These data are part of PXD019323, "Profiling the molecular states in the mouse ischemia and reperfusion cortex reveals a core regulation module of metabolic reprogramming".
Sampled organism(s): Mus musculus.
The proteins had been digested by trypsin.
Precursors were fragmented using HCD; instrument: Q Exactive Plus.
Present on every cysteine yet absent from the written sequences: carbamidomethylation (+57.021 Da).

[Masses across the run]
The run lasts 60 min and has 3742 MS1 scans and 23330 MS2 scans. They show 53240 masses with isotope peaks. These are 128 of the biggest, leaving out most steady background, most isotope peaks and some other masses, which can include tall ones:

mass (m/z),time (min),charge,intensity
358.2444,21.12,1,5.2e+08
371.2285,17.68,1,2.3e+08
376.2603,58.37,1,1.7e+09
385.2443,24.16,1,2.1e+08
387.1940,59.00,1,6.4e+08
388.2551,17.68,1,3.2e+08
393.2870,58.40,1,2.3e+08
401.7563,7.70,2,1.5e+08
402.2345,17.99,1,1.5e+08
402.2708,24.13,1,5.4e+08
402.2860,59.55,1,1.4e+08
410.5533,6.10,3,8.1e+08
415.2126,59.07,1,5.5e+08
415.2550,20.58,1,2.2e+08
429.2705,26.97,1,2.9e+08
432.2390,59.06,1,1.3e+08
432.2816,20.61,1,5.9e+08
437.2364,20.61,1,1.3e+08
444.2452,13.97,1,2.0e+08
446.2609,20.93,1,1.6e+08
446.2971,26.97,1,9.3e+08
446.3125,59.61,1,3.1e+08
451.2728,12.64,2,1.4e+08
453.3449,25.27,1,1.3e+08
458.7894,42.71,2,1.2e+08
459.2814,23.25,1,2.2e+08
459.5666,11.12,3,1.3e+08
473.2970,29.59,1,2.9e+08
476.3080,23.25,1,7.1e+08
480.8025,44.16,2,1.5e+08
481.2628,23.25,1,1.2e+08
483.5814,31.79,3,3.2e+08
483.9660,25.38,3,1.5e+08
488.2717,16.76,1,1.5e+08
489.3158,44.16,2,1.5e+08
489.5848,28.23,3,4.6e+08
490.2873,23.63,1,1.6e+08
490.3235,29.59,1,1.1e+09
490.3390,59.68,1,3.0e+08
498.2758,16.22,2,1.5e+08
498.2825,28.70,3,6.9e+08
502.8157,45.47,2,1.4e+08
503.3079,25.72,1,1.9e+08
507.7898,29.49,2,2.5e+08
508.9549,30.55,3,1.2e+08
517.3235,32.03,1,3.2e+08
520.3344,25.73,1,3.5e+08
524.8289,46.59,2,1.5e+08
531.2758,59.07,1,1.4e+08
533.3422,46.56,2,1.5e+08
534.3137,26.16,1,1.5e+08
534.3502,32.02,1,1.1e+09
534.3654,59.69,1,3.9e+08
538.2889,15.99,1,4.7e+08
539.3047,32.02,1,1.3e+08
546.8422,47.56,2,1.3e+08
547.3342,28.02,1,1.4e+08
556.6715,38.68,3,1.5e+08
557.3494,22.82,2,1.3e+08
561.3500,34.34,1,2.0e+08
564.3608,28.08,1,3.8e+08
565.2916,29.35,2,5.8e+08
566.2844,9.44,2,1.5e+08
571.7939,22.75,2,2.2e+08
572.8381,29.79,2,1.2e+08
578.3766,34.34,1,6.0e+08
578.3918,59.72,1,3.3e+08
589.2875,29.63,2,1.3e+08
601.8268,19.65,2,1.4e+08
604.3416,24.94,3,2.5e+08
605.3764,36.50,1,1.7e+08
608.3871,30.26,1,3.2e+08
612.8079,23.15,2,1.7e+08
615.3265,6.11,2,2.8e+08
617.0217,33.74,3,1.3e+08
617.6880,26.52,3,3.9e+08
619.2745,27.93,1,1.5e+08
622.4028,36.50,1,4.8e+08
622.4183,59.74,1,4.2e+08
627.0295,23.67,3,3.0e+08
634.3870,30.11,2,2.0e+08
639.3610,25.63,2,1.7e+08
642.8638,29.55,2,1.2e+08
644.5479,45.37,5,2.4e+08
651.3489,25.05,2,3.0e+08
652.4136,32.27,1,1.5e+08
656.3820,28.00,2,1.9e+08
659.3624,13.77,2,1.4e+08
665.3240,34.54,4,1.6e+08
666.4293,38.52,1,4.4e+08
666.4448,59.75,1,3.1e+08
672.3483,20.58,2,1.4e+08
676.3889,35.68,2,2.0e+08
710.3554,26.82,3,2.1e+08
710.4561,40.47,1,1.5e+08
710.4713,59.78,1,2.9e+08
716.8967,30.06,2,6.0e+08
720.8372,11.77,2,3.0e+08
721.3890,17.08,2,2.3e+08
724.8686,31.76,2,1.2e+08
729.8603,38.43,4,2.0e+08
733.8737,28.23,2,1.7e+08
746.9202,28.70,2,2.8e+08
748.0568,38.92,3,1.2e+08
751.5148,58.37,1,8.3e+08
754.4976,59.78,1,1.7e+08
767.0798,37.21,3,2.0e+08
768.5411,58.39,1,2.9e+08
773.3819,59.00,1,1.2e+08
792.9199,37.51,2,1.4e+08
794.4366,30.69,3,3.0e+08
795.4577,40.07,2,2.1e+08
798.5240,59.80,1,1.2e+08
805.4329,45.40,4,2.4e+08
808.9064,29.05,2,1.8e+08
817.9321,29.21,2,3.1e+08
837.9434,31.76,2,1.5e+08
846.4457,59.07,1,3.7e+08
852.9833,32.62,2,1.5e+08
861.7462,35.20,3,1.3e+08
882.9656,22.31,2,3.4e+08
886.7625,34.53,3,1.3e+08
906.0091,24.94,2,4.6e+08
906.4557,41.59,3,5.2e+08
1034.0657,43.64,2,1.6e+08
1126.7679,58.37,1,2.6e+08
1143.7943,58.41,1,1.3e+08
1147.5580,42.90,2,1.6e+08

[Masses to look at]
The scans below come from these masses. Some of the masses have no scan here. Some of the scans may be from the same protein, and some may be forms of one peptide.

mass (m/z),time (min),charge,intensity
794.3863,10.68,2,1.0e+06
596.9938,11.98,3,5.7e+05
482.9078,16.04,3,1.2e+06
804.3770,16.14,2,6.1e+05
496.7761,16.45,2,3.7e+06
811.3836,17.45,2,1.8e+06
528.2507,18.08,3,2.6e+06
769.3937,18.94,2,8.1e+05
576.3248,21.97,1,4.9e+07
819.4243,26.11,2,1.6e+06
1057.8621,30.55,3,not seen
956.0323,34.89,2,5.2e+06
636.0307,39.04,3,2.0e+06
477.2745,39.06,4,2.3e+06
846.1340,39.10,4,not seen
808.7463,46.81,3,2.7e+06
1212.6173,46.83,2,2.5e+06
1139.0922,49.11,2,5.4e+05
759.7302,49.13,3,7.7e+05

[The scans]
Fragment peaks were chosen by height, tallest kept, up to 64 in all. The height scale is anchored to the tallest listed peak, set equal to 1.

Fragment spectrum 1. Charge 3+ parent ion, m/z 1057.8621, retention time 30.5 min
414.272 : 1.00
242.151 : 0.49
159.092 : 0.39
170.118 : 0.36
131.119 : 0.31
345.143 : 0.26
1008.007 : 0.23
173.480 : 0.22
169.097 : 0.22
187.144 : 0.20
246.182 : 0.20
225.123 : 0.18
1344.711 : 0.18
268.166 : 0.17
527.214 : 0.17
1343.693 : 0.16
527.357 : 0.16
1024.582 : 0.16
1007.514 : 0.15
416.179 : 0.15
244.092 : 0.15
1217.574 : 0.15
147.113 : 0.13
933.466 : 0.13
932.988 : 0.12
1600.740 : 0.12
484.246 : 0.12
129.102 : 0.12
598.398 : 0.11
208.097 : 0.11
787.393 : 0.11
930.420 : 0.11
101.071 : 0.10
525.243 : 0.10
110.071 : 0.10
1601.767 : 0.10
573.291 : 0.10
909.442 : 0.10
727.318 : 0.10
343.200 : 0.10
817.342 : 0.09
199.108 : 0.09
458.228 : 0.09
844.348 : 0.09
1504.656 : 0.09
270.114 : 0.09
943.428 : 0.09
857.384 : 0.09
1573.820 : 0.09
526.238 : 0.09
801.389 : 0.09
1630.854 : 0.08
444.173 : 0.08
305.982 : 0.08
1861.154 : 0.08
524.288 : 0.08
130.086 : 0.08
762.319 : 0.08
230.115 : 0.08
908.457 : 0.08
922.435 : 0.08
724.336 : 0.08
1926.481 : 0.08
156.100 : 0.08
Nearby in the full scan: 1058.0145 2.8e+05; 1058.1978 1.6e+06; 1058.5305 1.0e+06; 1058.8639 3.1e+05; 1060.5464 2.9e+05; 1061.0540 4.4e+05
First choice: LQTDQAEASK[hydroxyisobutyryl]PTWGTQGDFSTTHALPAVK
Conf.: low, 40%
Matched peaks:
imm. Q 101.071
imm. H 110.071
y1-H2O+ 129.102
y1-NH3+ 130.086
y1+ 147.113
imm. W 159.092
b2-NH3+ 225.123
b2+ 242.151
y2+ 246.182
int(PAV) 268.166
b3+ 343.200
int(QTD) 345.143
y4+ 414.272
int(TDQA) 416.179
int(DQAE) 444.173
b4+ 458.228
y5+ 527.357
y6+ 598.398
y17++ 908.457
y19++ 1007.514
y19++ isotope 1008.007
y10+ 1024.582
y13+ 1343.693

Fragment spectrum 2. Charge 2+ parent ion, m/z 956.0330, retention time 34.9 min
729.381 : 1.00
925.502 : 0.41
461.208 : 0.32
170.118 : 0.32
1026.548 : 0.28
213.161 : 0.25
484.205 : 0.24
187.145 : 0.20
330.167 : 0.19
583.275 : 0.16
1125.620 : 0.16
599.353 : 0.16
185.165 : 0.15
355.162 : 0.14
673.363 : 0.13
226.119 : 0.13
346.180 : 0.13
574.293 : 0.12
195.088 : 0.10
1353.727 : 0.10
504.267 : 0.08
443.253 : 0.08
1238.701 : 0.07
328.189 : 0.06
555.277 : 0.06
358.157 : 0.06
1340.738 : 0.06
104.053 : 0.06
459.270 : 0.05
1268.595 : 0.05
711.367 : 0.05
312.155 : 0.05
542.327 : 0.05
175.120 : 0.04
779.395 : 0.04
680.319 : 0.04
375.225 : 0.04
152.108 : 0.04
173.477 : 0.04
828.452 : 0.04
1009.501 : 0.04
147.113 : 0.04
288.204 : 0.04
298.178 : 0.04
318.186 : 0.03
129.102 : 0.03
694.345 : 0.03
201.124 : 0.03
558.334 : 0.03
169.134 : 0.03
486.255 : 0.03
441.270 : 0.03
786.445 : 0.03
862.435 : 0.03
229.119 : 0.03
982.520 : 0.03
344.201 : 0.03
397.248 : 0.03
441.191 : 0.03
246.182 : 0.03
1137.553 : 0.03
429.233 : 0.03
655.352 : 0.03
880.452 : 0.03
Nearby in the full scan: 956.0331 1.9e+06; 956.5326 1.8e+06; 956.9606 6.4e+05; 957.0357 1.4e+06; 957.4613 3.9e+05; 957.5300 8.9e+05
First choice: VLMK[hydroxyisobutyryl]DIVTPVPQEEVK
Conf.: fairly high, 90%
Matched peaks:
imm. M 104.053
y1-H2O+ 129.102
y1+ 147.113
a2+ 185.165
int(VT) 201.124
b2+ 213.161
int(PQ) 226.119
int(DI) 229.119
y2+ 246.182
int(VTP) 298.178
int(MK[hydroxyisobutyryl]-CO) 318.186
int(DIV) 328.189
int(K[hydroxyisobutyryl]D) 330.167
b3+ 344.201
int(MK[hydroxyisobutyryl]) 346.180
int(PQE) 355.162
y3+ 375.225
int(VTPV) 397.248
int(DIVT) 429.233
int(K[hydroxyisobutyryl]DI) 443.253
int(MK[hydroxyisobutyryl]D) 461.208
int(PQEE) 484.205
y4-H2O+ 486.255
y4+ 504.267
b4+ 558.334
int(LMK[hydroxyisobutyryl]D) 574.293
int(PQEEV) 583.275
b5-H2O+ 655.352
b5+ 673.363
y6-H2O+ 711.367
y6+ 729.381
b6+ 786.445
y7+ 828.452
y8+ 925.502
y9+ 1026.548
y10+ 1125.620
y11+ 1238.701
y12+ 1353.727

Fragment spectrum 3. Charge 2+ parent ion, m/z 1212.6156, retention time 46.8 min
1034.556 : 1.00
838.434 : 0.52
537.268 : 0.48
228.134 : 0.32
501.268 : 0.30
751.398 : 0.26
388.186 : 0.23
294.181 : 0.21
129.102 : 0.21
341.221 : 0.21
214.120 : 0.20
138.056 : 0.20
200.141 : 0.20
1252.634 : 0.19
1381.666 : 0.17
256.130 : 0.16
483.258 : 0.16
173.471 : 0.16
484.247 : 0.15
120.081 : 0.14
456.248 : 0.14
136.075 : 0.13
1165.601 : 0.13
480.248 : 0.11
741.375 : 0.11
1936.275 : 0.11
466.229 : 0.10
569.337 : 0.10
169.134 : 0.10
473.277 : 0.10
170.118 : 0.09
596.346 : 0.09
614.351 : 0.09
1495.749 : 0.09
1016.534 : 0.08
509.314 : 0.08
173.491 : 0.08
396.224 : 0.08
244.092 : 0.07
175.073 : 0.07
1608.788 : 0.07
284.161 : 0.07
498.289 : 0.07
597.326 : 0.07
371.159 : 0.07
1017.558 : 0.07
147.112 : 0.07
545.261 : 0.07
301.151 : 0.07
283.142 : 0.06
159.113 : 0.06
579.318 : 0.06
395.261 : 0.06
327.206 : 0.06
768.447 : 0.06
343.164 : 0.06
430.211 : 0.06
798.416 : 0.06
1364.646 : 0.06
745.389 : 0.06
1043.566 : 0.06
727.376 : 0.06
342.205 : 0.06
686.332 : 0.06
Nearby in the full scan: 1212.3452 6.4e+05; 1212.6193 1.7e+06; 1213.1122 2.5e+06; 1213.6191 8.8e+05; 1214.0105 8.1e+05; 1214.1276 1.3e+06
First choice: SSVNLLMANLESMPVSK[hydroxyisobutyryl]GGEFK
Conf.: fairly high, 90%
Matched peaks:
imm. F 120.081
y1-H2O+ 129.102
y1+ 147.112
b2+ 175.073
int(NL-CO) 200.141
int(VN) 214.120
int(NL) 228.134
int(GGE) 244.092
b3-H2O+ 256.130
int(SVN-H2O) 283.142
int(PVS) 284.161
y2+ 294.181
int(SVN) 301.151
int(VNL) 327.206
int(NLL) 341.221
b4-NH3+ 371.159
b4+ 388.186
int(LMAN) 430.211
a5+ 473.277
y4+ 480.248
b5-H2O+ 483.258
b5-NH3+ 484.247
b5+ 501.268
y5+ 537.268
b6-H2O+ 596.346
b6-NH3+ 597.326
b6+ 614.351
b7-H2O+ 727.376
b7+ 745.389
y6+ 751.398
b8-H2O+ 798.416
y7+ 838.434
y9-H2O+ 1016.534
y9+ 1034.556
b10+ 1043.566
y10+ 1165.601
y11+ 1252.634
y12-NH3+ 1364.646
y12+ 1381.666
y14+ 1608.788

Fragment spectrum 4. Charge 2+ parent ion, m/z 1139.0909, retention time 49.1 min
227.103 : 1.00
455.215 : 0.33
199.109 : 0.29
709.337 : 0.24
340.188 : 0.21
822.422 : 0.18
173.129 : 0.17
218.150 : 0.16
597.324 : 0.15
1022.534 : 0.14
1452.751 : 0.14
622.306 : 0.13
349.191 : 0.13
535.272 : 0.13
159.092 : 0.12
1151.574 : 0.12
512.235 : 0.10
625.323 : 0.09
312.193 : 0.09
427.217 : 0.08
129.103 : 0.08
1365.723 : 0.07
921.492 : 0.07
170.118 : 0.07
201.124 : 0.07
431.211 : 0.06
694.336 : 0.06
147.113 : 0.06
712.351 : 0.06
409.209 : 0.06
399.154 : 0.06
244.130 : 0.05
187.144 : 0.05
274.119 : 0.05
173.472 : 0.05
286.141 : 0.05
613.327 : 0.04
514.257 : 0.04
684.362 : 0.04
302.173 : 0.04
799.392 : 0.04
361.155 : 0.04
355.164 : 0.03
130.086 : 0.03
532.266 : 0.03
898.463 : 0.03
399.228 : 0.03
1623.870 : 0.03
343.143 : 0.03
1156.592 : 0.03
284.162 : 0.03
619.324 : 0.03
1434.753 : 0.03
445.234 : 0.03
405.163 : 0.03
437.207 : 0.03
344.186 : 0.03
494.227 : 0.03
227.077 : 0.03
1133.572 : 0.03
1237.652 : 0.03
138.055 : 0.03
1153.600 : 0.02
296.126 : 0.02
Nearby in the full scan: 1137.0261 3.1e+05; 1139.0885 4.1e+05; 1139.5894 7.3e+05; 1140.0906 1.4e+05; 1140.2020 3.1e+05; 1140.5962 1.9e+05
First choice: SLPEIDGLSK[hydroxyisobutyryl]ETVLSSWMAK
Conf.: fairly high, 90%
Matched peaks:
y1-H2O+ 129.103
y1-NH3+ 130.086
y1+ 147.113
imm. W 159.092
a2+ 173.129
int(PE-CO) 199.109
b2+ 201.124
y2+ 218.150
int(PE) 227.103
int(SW) 274.119
int(SK[hydroxyisobutyryl]-H2O) 284.162
int(IDG) 286.141
int(SK[hydroxyisobutyryl]) 302.173
int(LPE) 340.188
int(SSW-H2O) 343.143
int(K[hydroxyisobutyryl]E) 344.186
y3+ 349.191
int(SSW) 361.155
a4+ 399.228
int(SWM) 405.163
b4-H2O+ 409.209
b4+ 427.217
int(K[hydroxyisobutyryl]ET) 445.234
int(PEID) 455.215
int(PEIDG) 512.235
int(SK[hydroxyisobutyryl]ET) 532.266
y4+ 535.272
b11-H2O++ 619.324
y5+ 622.306
int(PEIDGL) 625.323
a7+ 684.362
b7-H2O+ 694.336
y6+ 709.337
b7+ 712.351
y7+ 822.422
y8+ 921.492
y9+ 1022.534
y10-H2O+ 1133.572
y10+ 1151.574
b11-H2O+ 1237.652
y11+ 1365.723
y12-H2O+ 1434.753
y12+ 1452.751

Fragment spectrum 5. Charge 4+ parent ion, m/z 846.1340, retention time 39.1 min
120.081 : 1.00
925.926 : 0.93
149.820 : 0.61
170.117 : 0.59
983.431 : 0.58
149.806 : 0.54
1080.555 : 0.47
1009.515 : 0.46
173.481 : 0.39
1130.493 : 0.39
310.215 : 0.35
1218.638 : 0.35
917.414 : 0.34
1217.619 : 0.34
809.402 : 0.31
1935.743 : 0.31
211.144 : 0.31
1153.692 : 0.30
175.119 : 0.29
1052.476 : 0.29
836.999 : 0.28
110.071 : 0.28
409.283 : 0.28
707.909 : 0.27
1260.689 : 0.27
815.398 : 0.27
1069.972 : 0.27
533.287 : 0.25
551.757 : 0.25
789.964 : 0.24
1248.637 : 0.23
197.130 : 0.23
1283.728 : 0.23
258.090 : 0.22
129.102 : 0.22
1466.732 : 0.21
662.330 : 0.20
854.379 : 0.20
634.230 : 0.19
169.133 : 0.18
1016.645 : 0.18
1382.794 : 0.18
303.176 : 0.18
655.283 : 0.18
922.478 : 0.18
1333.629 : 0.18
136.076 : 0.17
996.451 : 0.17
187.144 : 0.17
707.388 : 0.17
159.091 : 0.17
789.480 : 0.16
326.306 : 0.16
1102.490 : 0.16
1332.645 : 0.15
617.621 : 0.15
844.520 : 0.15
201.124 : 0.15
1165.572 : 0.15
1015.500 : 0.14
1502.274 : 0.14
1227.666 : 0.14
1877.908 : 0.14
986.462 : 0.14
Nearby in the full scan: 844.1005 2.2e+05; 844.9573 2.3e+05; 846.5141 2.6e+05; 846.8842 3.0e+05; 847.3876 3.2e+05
First choice: AQK[hydroxyisobutyryl]HGMDEFISSNPCNFDHASLFEMVQR
Conf.: fairly high, 90%
Matched peaks:
imm. H 110.071
imm. F 120.081
y1+ 175.119
y2+ 303.176
y4+ 533.287
y15+++ 617.621
int(PCNFD) 634.230
y5+ 662.330
y6+ 809.402
b7+ 854.379
y15-NH3++ 917.414
y7+ 922.478
y15++ 925.926
b8+ 983.431
y8+ 1009.515
y18++ 1069.972
y9+ 1080.555
b9+ 1130.493
y10+ 1217.619
y11+ 1332.645

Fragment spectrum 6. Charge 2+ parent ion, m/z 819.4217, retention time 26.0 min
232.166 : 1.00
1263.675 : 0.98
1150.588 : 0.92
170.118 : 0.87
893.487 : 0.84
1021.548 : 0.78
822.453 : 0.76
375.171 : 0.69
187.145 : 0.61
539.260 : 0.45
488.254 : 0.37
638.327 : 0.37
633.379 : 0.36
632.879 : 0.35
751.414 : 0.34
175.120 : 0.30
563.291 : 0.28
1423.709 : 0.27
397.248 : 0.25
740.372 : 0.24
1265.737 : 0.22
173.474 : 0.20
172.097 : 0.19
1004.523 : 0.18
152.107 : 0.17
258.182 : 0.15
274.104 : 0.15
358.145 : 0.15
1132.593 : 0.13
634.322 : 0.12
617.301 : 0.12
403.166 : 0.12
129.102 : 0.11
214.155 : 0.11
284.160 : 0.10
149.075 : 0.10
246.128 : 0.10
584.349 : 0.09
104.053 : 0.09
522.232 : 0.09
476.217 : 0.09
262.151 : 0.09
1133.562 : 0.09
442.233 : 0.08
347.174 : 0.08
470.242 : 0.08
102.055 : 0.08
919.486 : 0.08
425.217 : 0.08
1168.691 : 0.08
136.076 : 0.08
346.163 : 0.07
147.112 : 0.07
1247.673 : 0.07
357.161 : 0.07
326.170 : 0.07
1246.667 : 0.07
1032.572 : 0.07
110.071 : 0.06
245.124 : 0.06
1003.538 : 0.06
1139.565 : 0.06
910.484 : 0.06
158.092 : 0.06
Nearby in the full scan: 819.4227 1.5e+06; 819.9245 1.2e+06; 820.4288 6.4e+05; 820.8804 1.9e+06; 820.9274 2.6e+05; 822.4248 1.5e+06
First choice: K[hydroxyisobutyryl]CLEQAALVNYSR
Conf.: fairly high, 90%
Matched peaks:
imm. E 102.055
imm. Y 136.076
y1-NH3+ 158.092
y1+ 175.120
a1+ 187.145
y2-NH3+ 245.124
y2+ 262.151
a2+ 347.174
b2-H2O+ 357.161
b2-NH3+ 358.145
b2+ 375.171
int(CLE) 403.166
y3+ 425.217
int(LEQA) 442.233
b3-H2O+ 470.242
b3+ 488.254
y4-NH3+ 522.232
y4+ 539.260
b4+ 617.301
y5+ 638.327
y6+ 751.414
y7+ 822.453
y8+ 893.487
y9-H2O+ 1003.538
y9-NH3+ 1004.523
y9+ 1021.548
y10-H2O+ 1132.593
y10-NH3+ 1133.562
y10+ 1150.588
y11+ 1263.675
y12+ 1423.709

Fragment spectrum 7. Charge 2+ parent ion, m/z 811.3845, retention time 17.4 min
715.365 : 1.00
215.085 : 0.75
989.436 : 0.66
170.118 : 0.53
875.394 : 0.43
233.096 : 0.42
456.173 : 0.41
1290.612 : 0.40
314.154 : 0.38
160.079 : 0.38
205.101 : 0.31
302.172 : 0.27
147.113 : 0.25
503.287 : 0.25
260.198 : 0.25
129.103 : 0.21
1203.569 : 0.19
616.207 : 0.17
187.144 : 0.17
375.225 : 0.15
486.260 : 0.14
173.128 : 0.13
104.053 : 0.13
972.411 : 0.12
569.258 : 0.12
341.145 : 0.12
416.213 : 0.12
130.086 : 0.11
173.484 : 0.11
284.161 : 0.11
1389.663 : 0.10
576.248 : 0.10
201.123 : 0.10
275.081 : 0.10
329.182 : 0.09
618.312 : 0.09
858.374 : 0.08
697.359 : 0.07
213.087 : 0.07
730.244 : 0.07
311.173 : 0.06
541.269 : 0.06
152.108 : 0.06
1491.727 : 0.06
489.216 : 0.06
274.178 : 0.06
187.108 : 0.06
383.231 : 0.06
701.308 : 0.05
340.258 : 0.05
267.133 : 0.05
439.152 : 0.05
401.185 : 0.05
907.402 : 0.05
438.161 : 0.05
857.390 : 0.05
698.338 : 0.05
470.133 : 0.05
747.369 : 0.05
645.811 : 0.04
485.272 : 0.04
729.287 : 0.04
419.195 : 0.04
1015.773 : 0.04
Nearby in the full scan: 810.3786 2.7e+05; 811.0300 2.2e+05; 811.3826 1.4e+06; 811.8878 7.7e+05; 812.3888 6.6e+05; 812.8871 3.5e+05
First choice: MTVSK[hydroxyisobutyryl]NCPDQDLK
Conf.: fairly high, 90%
Matched peaks:
imm. M 104.053
y1-H2O+ 129.103
y1-NH3+ 130.086
y1+ 147.113
int(TV-CO) 173.128
int(VS) 187.108
int(TV) 201.123
a2+ 205.101
int(PD) 213.087
b2-H2O+ 215.085
b2+ 233.096
y2+ 260.198
int(SK[hydroxyisobutyryl]-CO) 274.178
int(NC) 275.081
int(SK[hydroxyisobutyryl]-H2O) 284.161
int(SK[hydroxyisobutyryl]) 302.172
b3-H2O+ 314.154
int(K[hydroxyisobutyryl]N) 329.182
int(PDQ) 341.145
y3+ 375.225
b4-H2O+ 401.185
int(SK[hydroxyisobutyryl]N) 416.213
b4+ 419.195
int(PDQD) 456.173
y4-H2O+ 485.272
y4-NH3+ 486.260
int(K[hydroxyisobutyryl]NC) 489.216
y4+ 503.287
int(PDQDL) 569.258
int(SK[hydroxyisobutyryl]NC) 576.248
y5+ 618.312
y10++ 645.811
y6-H2O+ 697.359
y6-NH3+ 698.338
y6+ 715.365
b6+ 747.369
y7-H2O+ 857.390
y7-NH3+ 858.374
y7+ 875.394
b7+ 907.402
y8-NH3+ 972.411
y8+ 989.436
y9+ 1203.569
y10+ 1290.612
y11+ 1389.663

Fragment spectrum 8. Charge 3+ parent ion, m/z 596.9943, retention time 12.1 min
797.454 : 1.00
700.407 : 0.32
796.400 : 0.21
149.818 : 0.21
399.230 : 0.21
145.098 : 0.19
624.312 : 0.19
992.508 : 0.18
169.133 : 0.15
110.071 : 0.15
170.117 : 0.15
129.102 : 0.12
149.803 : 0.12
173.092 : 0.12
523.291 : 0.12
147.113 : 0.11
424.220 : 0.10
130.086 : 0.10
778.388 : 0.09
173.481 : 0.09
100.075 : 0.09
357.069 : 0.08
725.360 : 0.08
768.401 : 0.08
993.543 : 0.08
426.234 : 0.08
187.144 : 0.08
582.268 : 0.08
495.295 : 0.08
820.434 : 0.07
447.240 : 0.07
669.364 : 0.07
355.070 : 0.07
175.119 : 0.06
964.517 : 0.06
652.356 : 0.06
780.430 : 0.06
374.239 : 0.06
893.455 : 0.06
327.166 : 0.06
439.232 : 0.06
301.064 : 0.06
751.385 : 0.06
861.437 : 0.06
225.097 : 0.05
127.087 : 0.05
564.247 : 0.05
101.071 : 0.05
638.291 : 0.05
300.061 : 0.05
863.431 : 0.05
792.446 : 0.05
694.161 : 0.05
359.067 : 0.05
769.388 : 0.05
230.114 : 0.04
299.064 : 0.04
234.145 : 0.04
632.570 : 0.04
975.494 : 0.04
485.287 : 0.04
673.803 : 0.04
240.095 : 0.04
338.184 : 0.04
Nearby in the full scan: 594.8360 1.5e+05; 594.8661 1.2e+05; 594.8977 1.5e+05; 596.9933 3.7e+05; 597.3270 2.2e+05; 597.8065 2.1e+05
First choice: ATGQSHK[hydroxyisobutyryl]PVPPTQVQK
Conf.: fairly high, 90%
Matched peaks:
imm. Q 101.071
imm. H 110.071
y1-H2O+ 129.102
y1-NH3+ 130.086
a2+ 145.098
y1+ 147.113
b2+ 173.092
int(SH) 225.097
b3+ 230.114
int(PTQ) 327.166
y3+ 374.239
y7++ 399.230
int(PPTQ) 424.220
int(PTQV) 426.234
int(SHK[hydroxyisobutyryl]) 439.232
int(PPTQV) 523.291
b6-H2O+ 564.247
b6+ 582.268
y6+ 700.407
a7+ 768.401
b7-H2O+ 778.388
y13++ 780.430
b7+ 796.400
y7+ 797.454
b8+ 893.455
a9+ 964.517
b9-NH3+ 975.494
b9+ 992.508

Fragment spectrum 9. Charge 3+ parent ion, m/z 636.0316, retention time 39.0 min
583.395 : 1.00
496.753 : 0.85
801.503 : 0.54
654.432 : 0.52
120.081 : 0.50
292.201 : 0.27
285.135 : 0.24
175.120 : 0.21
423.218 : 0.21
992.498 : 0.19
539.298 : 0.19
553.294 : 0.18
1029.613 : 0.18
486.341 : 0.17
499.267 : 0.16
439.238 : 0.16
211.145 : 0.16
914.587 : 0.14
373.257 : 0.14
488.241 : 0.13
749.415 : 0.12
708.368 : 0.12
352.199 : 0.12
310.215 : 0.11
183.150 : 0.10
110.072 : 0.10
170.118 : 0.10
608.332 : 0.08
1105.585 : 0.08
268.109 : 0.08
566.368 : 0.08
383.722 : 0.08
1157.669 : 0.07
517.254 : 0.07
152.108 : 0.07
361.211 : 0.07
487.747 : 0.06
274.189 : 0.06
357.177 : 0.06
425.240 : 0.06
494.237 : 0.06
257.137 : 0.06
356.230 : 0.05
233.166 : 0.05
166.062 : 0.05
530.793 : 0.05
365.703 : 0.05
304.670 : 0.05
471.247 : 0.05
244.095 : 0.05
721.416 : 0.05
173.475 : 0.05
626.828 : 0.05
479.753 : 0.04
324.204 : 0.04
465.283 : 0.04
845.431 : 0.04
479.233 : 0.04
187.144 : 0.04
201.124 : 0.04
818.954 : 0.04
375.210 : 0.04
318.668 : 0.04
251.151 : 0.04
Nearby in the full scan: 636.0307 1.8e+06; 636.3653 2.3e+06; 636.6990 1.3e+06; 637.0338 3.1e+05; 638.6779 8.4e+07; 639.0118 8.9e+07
First choice: FHK[hydroxyisobutyryl]HLQDLFAPLVVR
Conf.: fairly high, 90%
Matched peaks:
imm. H 110.072
imm. F 120.081
y1+ 175.120
int(PL-CO) 183.150
int(PL) 211.145
int(QD) 244.095
int(HL) 251.151
a2+ 257.137
y2+ 274.189
b2+ 285.135
y5++ 292.201
int(PLV) 310.215
b4++ 318.668
int(HK[hydroxyisobutyryl]-CO) 324.204
int(HK[hydroxyisobutyryl]) 352.199
y3-NH3+ 356.230
int(LQD) 357.177
y3+ 373.257
b5++ 375.210
b6++ 439.238
int(K[hydroxyisobutyryl]HL) 465.283
y4+ 486.341
b7-H2O++ 487.747
b7-NH3++ 488.241
int(HLQD) 494.237
b7++ 496.753
b3+ 499.267
b8++ 553.294
y5-NH3+ 566.368
y5+ 583.395
b9++ 626.828
y6+ 654.432
a5+ 721.416
b5+ 749.415
y7+ 801.503
y8+ 914.587
b7+ 992.498
y9+ 1029.613
b8+ 1105.585
y10+ 1157.669

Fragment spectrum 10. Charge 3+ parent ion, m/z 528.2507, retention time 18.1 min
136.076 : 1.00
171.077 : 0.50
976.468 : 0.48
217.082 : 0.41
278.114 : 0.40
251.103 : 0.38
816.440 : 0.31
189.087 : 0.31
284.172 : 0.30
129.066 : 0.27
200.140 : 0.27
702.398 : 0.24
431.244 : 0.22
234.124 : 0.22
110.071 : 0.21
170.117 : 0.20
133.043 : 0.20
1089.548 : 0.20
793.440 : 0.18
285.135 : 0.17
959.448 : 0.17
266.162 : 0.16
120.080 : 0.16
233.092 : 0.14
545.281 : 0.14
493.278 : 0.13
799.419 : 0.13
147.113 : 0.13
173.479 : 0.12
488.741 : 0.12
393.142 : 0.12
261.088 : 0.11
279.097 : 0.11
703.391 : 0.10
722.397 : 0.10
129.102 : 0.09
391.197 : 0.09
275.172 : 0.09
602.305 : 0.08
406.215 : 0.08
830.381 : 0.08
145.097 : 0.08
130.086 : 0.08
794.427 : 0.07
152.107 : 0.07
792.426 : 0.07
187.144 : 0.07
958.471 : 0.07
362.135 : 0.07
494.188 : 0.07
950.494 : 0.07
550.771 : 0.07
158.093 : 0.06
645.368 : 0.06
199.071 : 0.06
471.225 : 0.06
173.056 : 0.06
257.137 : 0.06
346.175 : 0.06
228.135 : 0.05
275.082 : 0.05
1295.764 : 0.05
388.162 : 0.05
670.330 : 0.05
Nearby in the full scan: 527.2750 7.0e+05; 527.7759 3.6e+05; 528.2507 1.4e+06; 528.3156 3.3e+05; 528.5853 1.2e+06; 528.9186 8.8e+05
First choice: TDYNLCNGK[hydroxyisobutyryl]FHK
Conf.: fairly high, 90%
Matched peaks:
imm. H 110.071
imm. F 120.080
y1-H2O+ 129.102
y1-NH3+ 130.086
imm. C(cam) 133.043
imm. Y 136.076
y1+ 147.113
a2+ 189.087
b2-H2O+ 199.071
int(NL-CO) 200.140
b2+ 217.082
int(NL) 228.135
int(DY-CO) 251.103
y2-H2O+ 266.162
int(CN) 275.082
int(YN) 278.114
int(DY) 279.097
y2+ 284.172
int(FH) 285.135
b3-H2O+ 362.135
int(YNL) 391.197
int(DYN) 393.142
y3+ 431.244
y7++ 488.741
b4+ 494.188
y8++ 545.281
y9++ 602.305
y4+ 645.368
y5+ 702.398
y6-NH3+ 799.419
y6+ 816.440
y7-NH3+ 959.448
y7+ 976.468
y8+ 1089.548

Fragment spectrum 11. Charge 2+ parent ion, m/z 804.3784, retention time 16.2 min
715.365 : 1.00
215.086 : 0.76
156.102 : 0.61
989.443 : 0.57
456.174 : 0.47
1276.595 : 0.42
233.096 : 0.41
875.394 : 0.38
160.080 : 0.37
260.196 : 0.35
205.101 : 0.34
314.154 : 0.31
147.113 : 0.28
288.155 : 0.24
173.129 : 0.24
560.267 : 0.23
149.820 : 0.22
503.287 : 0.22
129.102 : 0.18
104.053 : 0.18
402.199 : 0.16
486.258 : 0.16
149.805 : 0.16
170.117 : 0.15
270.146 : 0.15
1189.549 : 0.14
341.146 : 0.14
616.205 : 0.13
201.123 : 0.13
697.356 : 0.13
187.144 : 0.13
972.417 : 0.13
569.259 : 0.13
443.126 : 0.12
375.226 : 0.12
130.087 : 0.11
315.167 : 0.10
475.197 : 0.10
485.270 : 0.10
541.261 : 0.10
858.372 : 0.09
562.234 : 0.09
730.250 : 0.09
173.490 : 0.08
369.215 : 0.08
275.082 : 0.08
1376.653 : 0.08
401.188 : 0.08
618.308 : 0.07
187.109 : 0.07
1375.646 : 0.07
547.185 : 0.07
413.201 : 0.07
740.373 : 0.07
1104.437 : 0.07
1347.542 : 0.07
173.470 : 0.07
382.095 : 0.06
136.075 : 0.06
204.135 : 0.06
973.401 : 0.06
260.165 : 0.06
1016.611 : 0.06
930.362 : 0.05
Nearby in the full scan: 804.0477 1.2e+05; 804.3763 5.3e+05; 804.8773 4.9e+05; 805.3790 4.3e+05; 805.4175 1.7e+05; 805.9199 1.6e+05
Compared with scan 7, this peptide measures about 14.01 Da lighter. Recurring here: that scan's y1+, y2+, y3+, y4+, y5+, y6+, y7+ and y8+. Moved by the same mass: scan 7's y9+ to 1189.549, y10+ to 1276.595, y11+ to 1375.646.
First choice: MTVSK[Lactyl]NCPDQDLK
Conf.: fairly high, 90%
Matched peaks:
imm. M 104.053
y1-H2O+ 129.102
y1-NH3+ 130.087
y1+ 147.113
int(TV-CO) 173.129
int(VS) 187.109
int(TV) 201.123
a2+ 205.101
b2-H2O+ 215.086
b2+ 233.096
y2+ 260.196
int(SK[Lactyl]-H2O) 270.146
int(NC) 275.082
int(SK[Lactyl]) 288.155
b3-H2O+ 314.154
int(K[Lactyl]N) 315.167
int(PDQ) 341.146
y3+ 375.226
b4-H2O+ 401.188
int(SK[Lactyl]N) 402.199
int(PDQD) 456.174
int(K[Lactyl]NC) 475.197
y4-H2O+ 485.270
y4-NH3+ 486.258
y4+ 503.287
int(SK[Lactyl]NC) 562.234
int(PDQDL) 569.259
y5+ 618.308
y6-H2O+ 697.356
y6+ 715.365
y7-NH3+ 858.372
y7+ 875.394
b8-H2O+ 972.417
b8-NH3+ 973.401
y8+ 989.443
y9+ 1189.549
y10+ 1276.595
y11+ 1375.646
y11+ isotope 1376.653

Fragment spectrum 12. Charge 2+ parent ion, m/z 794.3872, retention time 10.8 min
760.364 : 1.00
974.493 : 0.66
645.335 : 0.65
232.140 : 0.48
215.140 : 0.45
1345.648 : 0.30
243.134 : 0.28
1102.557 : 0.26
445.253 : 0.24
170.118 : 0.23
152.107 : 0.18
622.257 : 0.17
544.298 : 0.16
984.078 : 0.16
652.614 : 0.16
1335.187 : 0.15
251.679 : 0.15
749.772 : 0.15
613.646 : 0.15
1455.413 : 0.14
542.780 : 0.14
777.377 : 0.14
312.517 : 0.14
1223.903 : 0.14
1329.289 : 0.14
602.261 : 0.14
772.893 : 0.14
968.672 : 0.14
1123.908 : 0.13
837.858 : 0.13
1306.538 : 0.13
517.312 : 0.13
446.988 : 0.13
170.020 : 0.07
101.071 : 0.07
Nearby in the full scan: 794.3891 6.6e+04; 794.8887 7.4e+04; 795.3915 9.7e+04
First choice: IEENQK[hydroxyisobutyryl]DAENVGR
Conf.: fairly high, 90%
Matched peaks:
imm. Q 101.071
a2+ 215.140
y2+ 232.140
b2+ 243.134
y4+ 445.253
y9-H2O++ 542.780
y6+ 645.335
y7+ 760.364
y8+ 974.493
y9+ 1102.557
y11+ 1345.648

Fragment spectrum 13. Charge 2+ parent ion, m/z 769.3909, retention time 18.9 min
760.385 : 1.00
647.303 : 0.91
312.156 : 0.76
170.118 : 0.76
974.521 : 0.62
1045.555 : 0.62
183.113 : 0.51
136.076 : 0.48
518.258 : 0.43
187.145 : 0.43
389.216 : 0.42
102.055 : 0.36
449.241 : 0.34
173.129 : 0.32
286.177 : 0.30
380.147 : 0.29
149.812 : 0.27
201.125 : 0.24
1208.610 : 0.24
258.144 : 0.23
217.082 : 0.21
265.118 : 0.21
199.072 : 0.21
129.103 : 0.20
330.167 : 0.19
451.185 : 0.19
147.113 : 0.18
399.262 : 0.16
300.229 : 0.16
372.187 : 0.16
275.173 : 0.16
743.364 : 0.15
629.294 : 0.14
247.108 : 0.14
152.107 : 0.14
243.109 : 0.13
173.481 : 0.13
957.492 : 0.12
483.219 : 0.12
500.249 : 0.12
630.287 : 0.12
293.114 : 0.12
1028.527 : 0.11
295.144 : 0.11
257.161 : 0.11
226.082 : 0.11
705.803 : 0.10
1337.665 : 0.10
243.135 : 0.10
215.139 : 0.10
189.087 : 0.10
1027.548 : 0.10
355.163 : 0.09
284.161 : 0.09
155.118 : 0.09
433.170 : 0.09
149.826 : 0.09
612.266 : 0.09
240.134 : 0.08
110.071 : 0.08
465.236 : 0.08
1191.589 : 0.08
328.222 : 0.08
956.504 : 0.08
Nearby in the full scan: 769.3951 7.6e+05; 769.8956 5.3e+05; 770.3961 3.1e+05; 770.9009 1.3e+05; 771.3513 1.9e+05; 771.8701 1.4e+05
First choice: LSEYAK[hydroxyisobutyryl]IEENQK
Conf.: fairly high, 90%
Matched peaks:
imm. E 102.055
y1-H2O+ 129.103
imm. Y 136.076
y1+ 147.113
a2+ 173.129
b2-H2O+ 183.113
int(SE-CO) 189.087
int(SE-H2O) 199.072
b2+ 201.125
int(IE-CO) 215.139
int(SE) 217.082
int(NQ) 243.109
int(IE) 243.135
y2-H2O+ 257.161
y2-NH3+ 258.144
int(EY-CO) 265.118
y2+ 275.173
int(AK[hydroxyisobutyryl]) 286.177
int(EY) 293.114
int(K[hydroxyisobutyryl]I-CO) 300.229
b3-H2O+ 312.156
int(K[hydroxyisobutyryl]I) 328.222
b3+ 330.167
y3-NH3+ 372.187
int(SEY) 380.147
y3+ 389.216
int(AK[hydroxyisobutyryl]I) 399.262
int(YAK[hydroxyisobutyryl]) 449.241
int(SEYA) 451.185
y4-H2O+ 500.249
y4+ 518.258
y5-H2O+ 629.294
y5+ 647.303
y6-NH3+ 743.364
y6+ 760.385
y7-H2O+ 956.504
y7-NH3+ 957.492
y7+ 974.521
y8-H2O+ 1027.548
y8-NH3+ 1028.527
y8+ 1045.555
y9-NH3+ 1191.589
y9+ 1208.610
y10+ 1337.665

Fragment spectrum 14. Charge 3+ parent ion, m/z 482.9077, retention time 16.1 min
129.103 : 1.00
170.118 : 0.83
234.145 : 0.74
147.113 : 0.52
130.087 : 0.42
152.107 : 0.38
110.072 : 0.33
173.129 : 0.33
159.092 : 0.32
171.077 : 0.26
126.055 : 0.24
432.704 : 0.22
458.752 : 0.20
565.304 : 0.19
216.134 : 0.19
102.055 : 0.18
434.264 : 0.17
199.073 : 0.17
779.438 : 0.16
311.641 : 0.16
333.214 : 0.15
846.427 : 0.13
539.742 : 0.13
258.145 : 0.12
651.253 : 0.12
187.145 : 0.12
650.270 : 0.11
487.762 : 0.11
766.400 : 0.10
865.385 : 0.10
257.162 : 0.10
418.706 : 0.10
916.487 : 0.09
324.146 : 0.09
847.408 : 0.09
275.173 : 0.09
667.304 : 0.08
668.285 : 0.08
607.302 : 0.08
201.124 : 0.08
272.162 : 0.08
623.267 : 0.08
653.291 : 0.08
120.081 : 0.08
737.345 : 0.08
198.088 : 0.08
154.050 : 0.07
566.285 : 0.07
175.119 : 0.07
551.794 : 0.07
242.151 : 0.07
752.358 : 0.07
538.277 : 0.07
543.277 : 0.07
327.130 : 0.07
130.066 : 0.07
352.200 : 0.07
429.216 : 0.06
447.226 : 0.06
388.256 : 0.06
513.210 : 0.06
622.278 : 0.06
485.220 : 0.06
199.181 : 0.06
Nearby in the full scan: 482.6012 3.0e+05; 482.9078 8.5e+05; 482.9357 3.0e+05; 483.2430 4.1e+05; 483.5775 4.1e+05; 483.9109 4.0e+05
First choice: QSEWHK[hydroxyisobutyryl]MTVSK
Conf.: fairly high, 90%
Matched peaks:
imm. E 102.055
imm. H 110.072
y1-H2O+ 129.103
y1-NH3+ 130.087
y1+ 147.113
imm. W 159.092
int(TV-CO) 173.129
b2-H2O+ 198.088
b2-NH3+ 199.073
int(TV) 201.124
y2-H2O+ 216.134
y2+ 234.145
int(WH) 324.146
b3-H2O+ 327.130
y3+ 333.214
int(HK[hydroxyisobutyryl]) 352.200
int(K[hydroxyisobutyryl]MT-H2O) 429.216
b6-H2O++ 432.704
y4+ 434.264
int(K[hydroxyisobutyryl]MT) 447.226
y7++ 458.752
b4-H2O+ 513.210
int(WHK[hydroxyisobutyryl]) 538.277
y8-NH3++ 543.277
y8++ 551.794
y5+ 565.304
y9-H2O++ 607.302
b5-H2O+ 650.270
b5-NH3+ 651.253
b5+ 668.285
y6+ 779.438
b6-NH3+ 865.385
y7+ 916.487

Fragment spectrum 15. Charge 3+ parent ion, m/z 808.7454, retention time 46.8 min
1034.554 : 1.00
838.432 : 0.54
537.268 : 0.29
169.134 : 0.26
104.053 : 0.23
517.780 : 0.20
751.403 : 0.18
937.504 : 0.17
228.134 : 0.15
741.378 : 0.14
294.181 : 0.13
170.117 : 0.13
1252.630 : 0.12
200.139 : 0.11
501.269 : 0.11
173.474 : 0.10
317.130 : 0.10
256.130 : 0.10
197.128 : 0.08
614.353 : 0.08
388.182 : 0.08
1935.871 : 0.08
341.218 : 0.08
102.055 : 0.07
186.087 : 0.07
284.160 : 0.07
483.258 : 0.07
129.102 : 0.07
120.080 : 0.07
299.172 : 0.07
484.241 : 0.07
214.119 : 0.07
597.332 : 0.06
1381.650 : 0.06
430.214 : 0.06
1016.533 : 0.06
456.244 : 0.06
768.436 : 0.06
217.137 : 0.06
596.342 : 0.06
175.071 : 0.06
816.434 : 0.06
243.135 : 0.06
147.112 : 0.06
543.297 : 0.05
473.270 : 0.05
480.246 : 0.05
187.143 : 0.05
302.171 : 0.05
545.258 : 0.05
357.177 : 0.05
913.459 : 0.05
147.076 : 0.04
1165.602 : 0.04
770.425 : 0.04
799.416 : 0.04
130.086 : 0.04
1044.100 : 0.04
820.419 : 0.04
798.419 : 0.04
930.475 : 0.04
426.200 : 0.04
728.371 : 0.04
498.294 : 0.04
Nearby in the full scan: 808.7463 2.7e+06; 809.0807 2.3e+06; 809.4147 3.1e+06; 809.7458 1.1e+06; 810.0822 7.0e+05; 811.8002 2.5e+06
The same neutral mass as scan 3, in a different charge state and at about the same time. Recurring here: scan 3's y4+, y5+, y6+, y7+, y9+, y10+, y11+ and y12+.
First choice: SSVNLLMANLESMPVSK[hydroxyisobutyryl]GGEFK
Conf.: fairly high, 90%
Matched peaks:
imm. E 102.055
imm. M 104.053
imm. F 120.080
y1-H2O+ 129.102
y1-NH3+ 130.086
a2+ 147.076
y1+ 147.112
int(PV-CO) 169.134
b2+ 175.071
int(AN) 186.087
int(PV) 197.128
int(NL-CO) 200.139
int(VN) 214.119
int(NL) 228.134
int(LE) 243.135
b3-H2O+ 256.130
int(PVS) 284.160
y2+ 294.181
int(ANL) 299.172
int(SK[hydroxyisobutyryl]) 302.171
int(MAN) 317.130
int(NLL) 341.218
int(NLE) 357.177
b4+ 388.182
int(LMAN) 430.214
a5+ 473.270
y4+ 480.246
b5-H2O+ 483.258
b5-NH3+ 484.241
int(PVSK[hydroxyisobutyryl]) 498.294
b5+ 501.269
y9++ 517.780
y5+ 537.268
b6-H2O+ 596.342
b6-NH3+ 597.332
b6+ 614.353
b7-NH3+ 728.371
y6+ 751.403
b8-H2O+ 798.419
b8-NH3+ 799.416
b8+ 816.434
y7-H2O+ 820.419
y7+ 838.432
b9-NH3+ 913.459
b9+ 930.475
y8+ 937.504
y9-H2O+ 1016.533
y9+ 1034.554
y10+ 1165.602
y11+ 1252.630
y12+ 1381.650

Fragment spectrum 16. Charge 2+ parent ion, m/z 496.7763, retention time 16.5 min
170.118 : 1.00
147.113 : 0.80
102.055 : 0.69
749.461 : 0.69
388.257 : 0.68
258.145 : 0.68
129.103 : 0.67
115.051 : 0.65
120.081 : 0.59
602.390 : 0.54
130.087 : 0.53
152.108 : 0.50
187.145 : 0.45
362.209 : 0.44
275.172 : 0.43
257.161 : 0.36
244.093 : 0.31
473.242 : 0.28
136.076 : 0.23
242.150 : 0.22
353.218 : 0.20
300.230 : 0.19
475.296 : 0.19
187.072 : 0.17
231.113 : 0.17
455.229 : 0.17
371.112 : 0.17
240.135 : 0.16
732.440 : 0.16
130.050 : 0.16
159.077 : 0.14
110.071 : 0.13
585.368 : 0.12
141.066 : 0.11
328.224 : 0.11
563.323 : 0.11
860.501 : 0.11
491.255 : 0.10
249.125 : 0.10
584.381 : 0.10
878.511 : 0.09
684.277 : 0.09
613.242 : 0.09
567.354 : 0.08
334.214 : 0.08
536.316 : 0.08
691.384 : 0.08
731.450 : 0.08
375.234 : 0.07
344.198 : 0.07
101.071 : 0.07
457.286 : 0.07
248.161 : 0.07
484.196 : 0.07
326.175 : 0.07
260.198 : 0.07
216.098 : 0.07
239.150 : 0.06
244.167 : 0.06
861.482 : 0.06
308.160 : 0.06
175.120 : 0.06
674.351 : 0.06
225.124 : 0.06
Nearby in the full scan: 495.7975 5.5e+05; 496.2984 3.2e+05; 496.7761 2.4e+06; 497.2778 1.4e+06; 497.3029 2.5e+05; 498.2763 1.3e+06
First choice: GGEFK[hydroxyisobutyryl]LQK
Conf.: fairly high, 90%
Matched peaks:
imm. Q 101.071
imm. E 102.055
b2+ 115.051
imm. F 120.081
y1-H2O+ 129.103
y1-NH3+ 130.087
y1+ 147.113
int(GE-CO) 159.077
int(GE) 187.072
a3+ 216.098
int(LQ) 242.150
b3+ 244.093
y2-H2O+ 257.161
y2-NH3+ 258.145
y2+ 275.172
int(K[hydroxyisobutyryl]L-CO) 300.230
int(K[hydroxyisobutyryl]L) 328.224
int(FK[hydroxyisobutyryl]-CO) 334.214
int(FK[hydroxyisobutyryl]) 362.209
y5++ 375.234
y3+ 388.257
int(EFK[hydroxyisobutyryl]-H2O) 473.242
int(FK[hydroxyisobutyryl]L) 475.296
int(EFK[hydroxyisobutyryl]) 491.255
y4-H2O+ 584.381
y4-NH3+ 585.368
y4+ 602.390
y5+ 749.461
y6-NH3+ 861.482

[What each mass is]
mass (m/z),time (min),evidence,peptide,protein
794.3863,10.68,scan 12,IEENQK[hydroxyisobutyryl]DAENVGR,Cadps
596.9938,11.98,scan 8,ATGQSHK[hydroxyisobutyryl]PVPPTQVQK,Cadps
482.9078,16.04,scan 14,QSEWHK[hydroxyisobutyryl]MTVSK,Cadps
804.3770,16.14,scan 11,MTVSK[Lactyl]NCPDQDLK,Cadps
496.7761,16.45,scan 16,GGEFK[hydroxyisobutyryl]LQK,Cadps
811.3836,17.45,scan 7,MTVSK[hydroxyisobutyryl]NCPDQDLK,Cadps
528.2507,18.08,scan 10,TDYNLCNGK[hydroxyisobutyryl]FHK,Cadps
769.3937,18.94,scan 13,LSEYAK[hydroxyisobutyryl]IEENQK,Cadps
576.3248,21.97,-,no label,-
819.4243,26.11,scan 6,K[hydroxyisobutyryl]CLEQAALVNYSR,Cadps
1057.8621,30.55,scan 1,LQTDQAEASK[hydroxyisobutyryl]PTWGTQGDFSTTHALPAVK (only a guess),"Cadps, if the peptide is right"
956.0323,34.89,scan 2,VLMK[hydroxyisobutyryl]DIVTPVPQEEVK,Cadps
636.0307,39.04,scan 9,FHK[hydroxyisobutyryl]HLQDLFAPLVVR,Cadps
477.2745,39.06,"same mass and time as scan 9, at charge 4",FHK[hydroxyisobutyryl]HLQDLFAPLVVR,Cadps
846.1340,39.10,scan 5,AQK[hydroxyisobutyryl]HGMDEFISSNPCNFDHASLFEMVQR,Cadps
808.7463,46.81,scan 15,SSVNLLMANLESMPVSK[hydroxyisobutyryl]GGEFK,Cadps
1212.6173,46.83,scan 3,SSVNLLMANLESMPVSK[hydroxyisobutyryl]GGEFK,Cadps
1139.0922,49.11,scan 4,SLPEIDGLSK[hydroxyisobutyryl]ETVLSSWMAK,Cadps
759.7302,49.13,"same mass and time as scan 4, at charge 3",SLPEIDGLSK[hydroxyisobutyryl]ETVLSSWMAK,Cadps

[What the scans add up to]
- Scans 2, 3, 4, 5, 6, 7, 8, 9, 10, 11, 12, 13, 14, 15 and 16: 13 peptides of Calcium-dependent secretion activator 1 (Cadps, Q80TJ1). These scans cover residues 219-238, 343-367, 489-507, 620-635, 662-689, 822-837, 842-873 and 962-985 of its 1355 residues. Scan 1 may belong here too.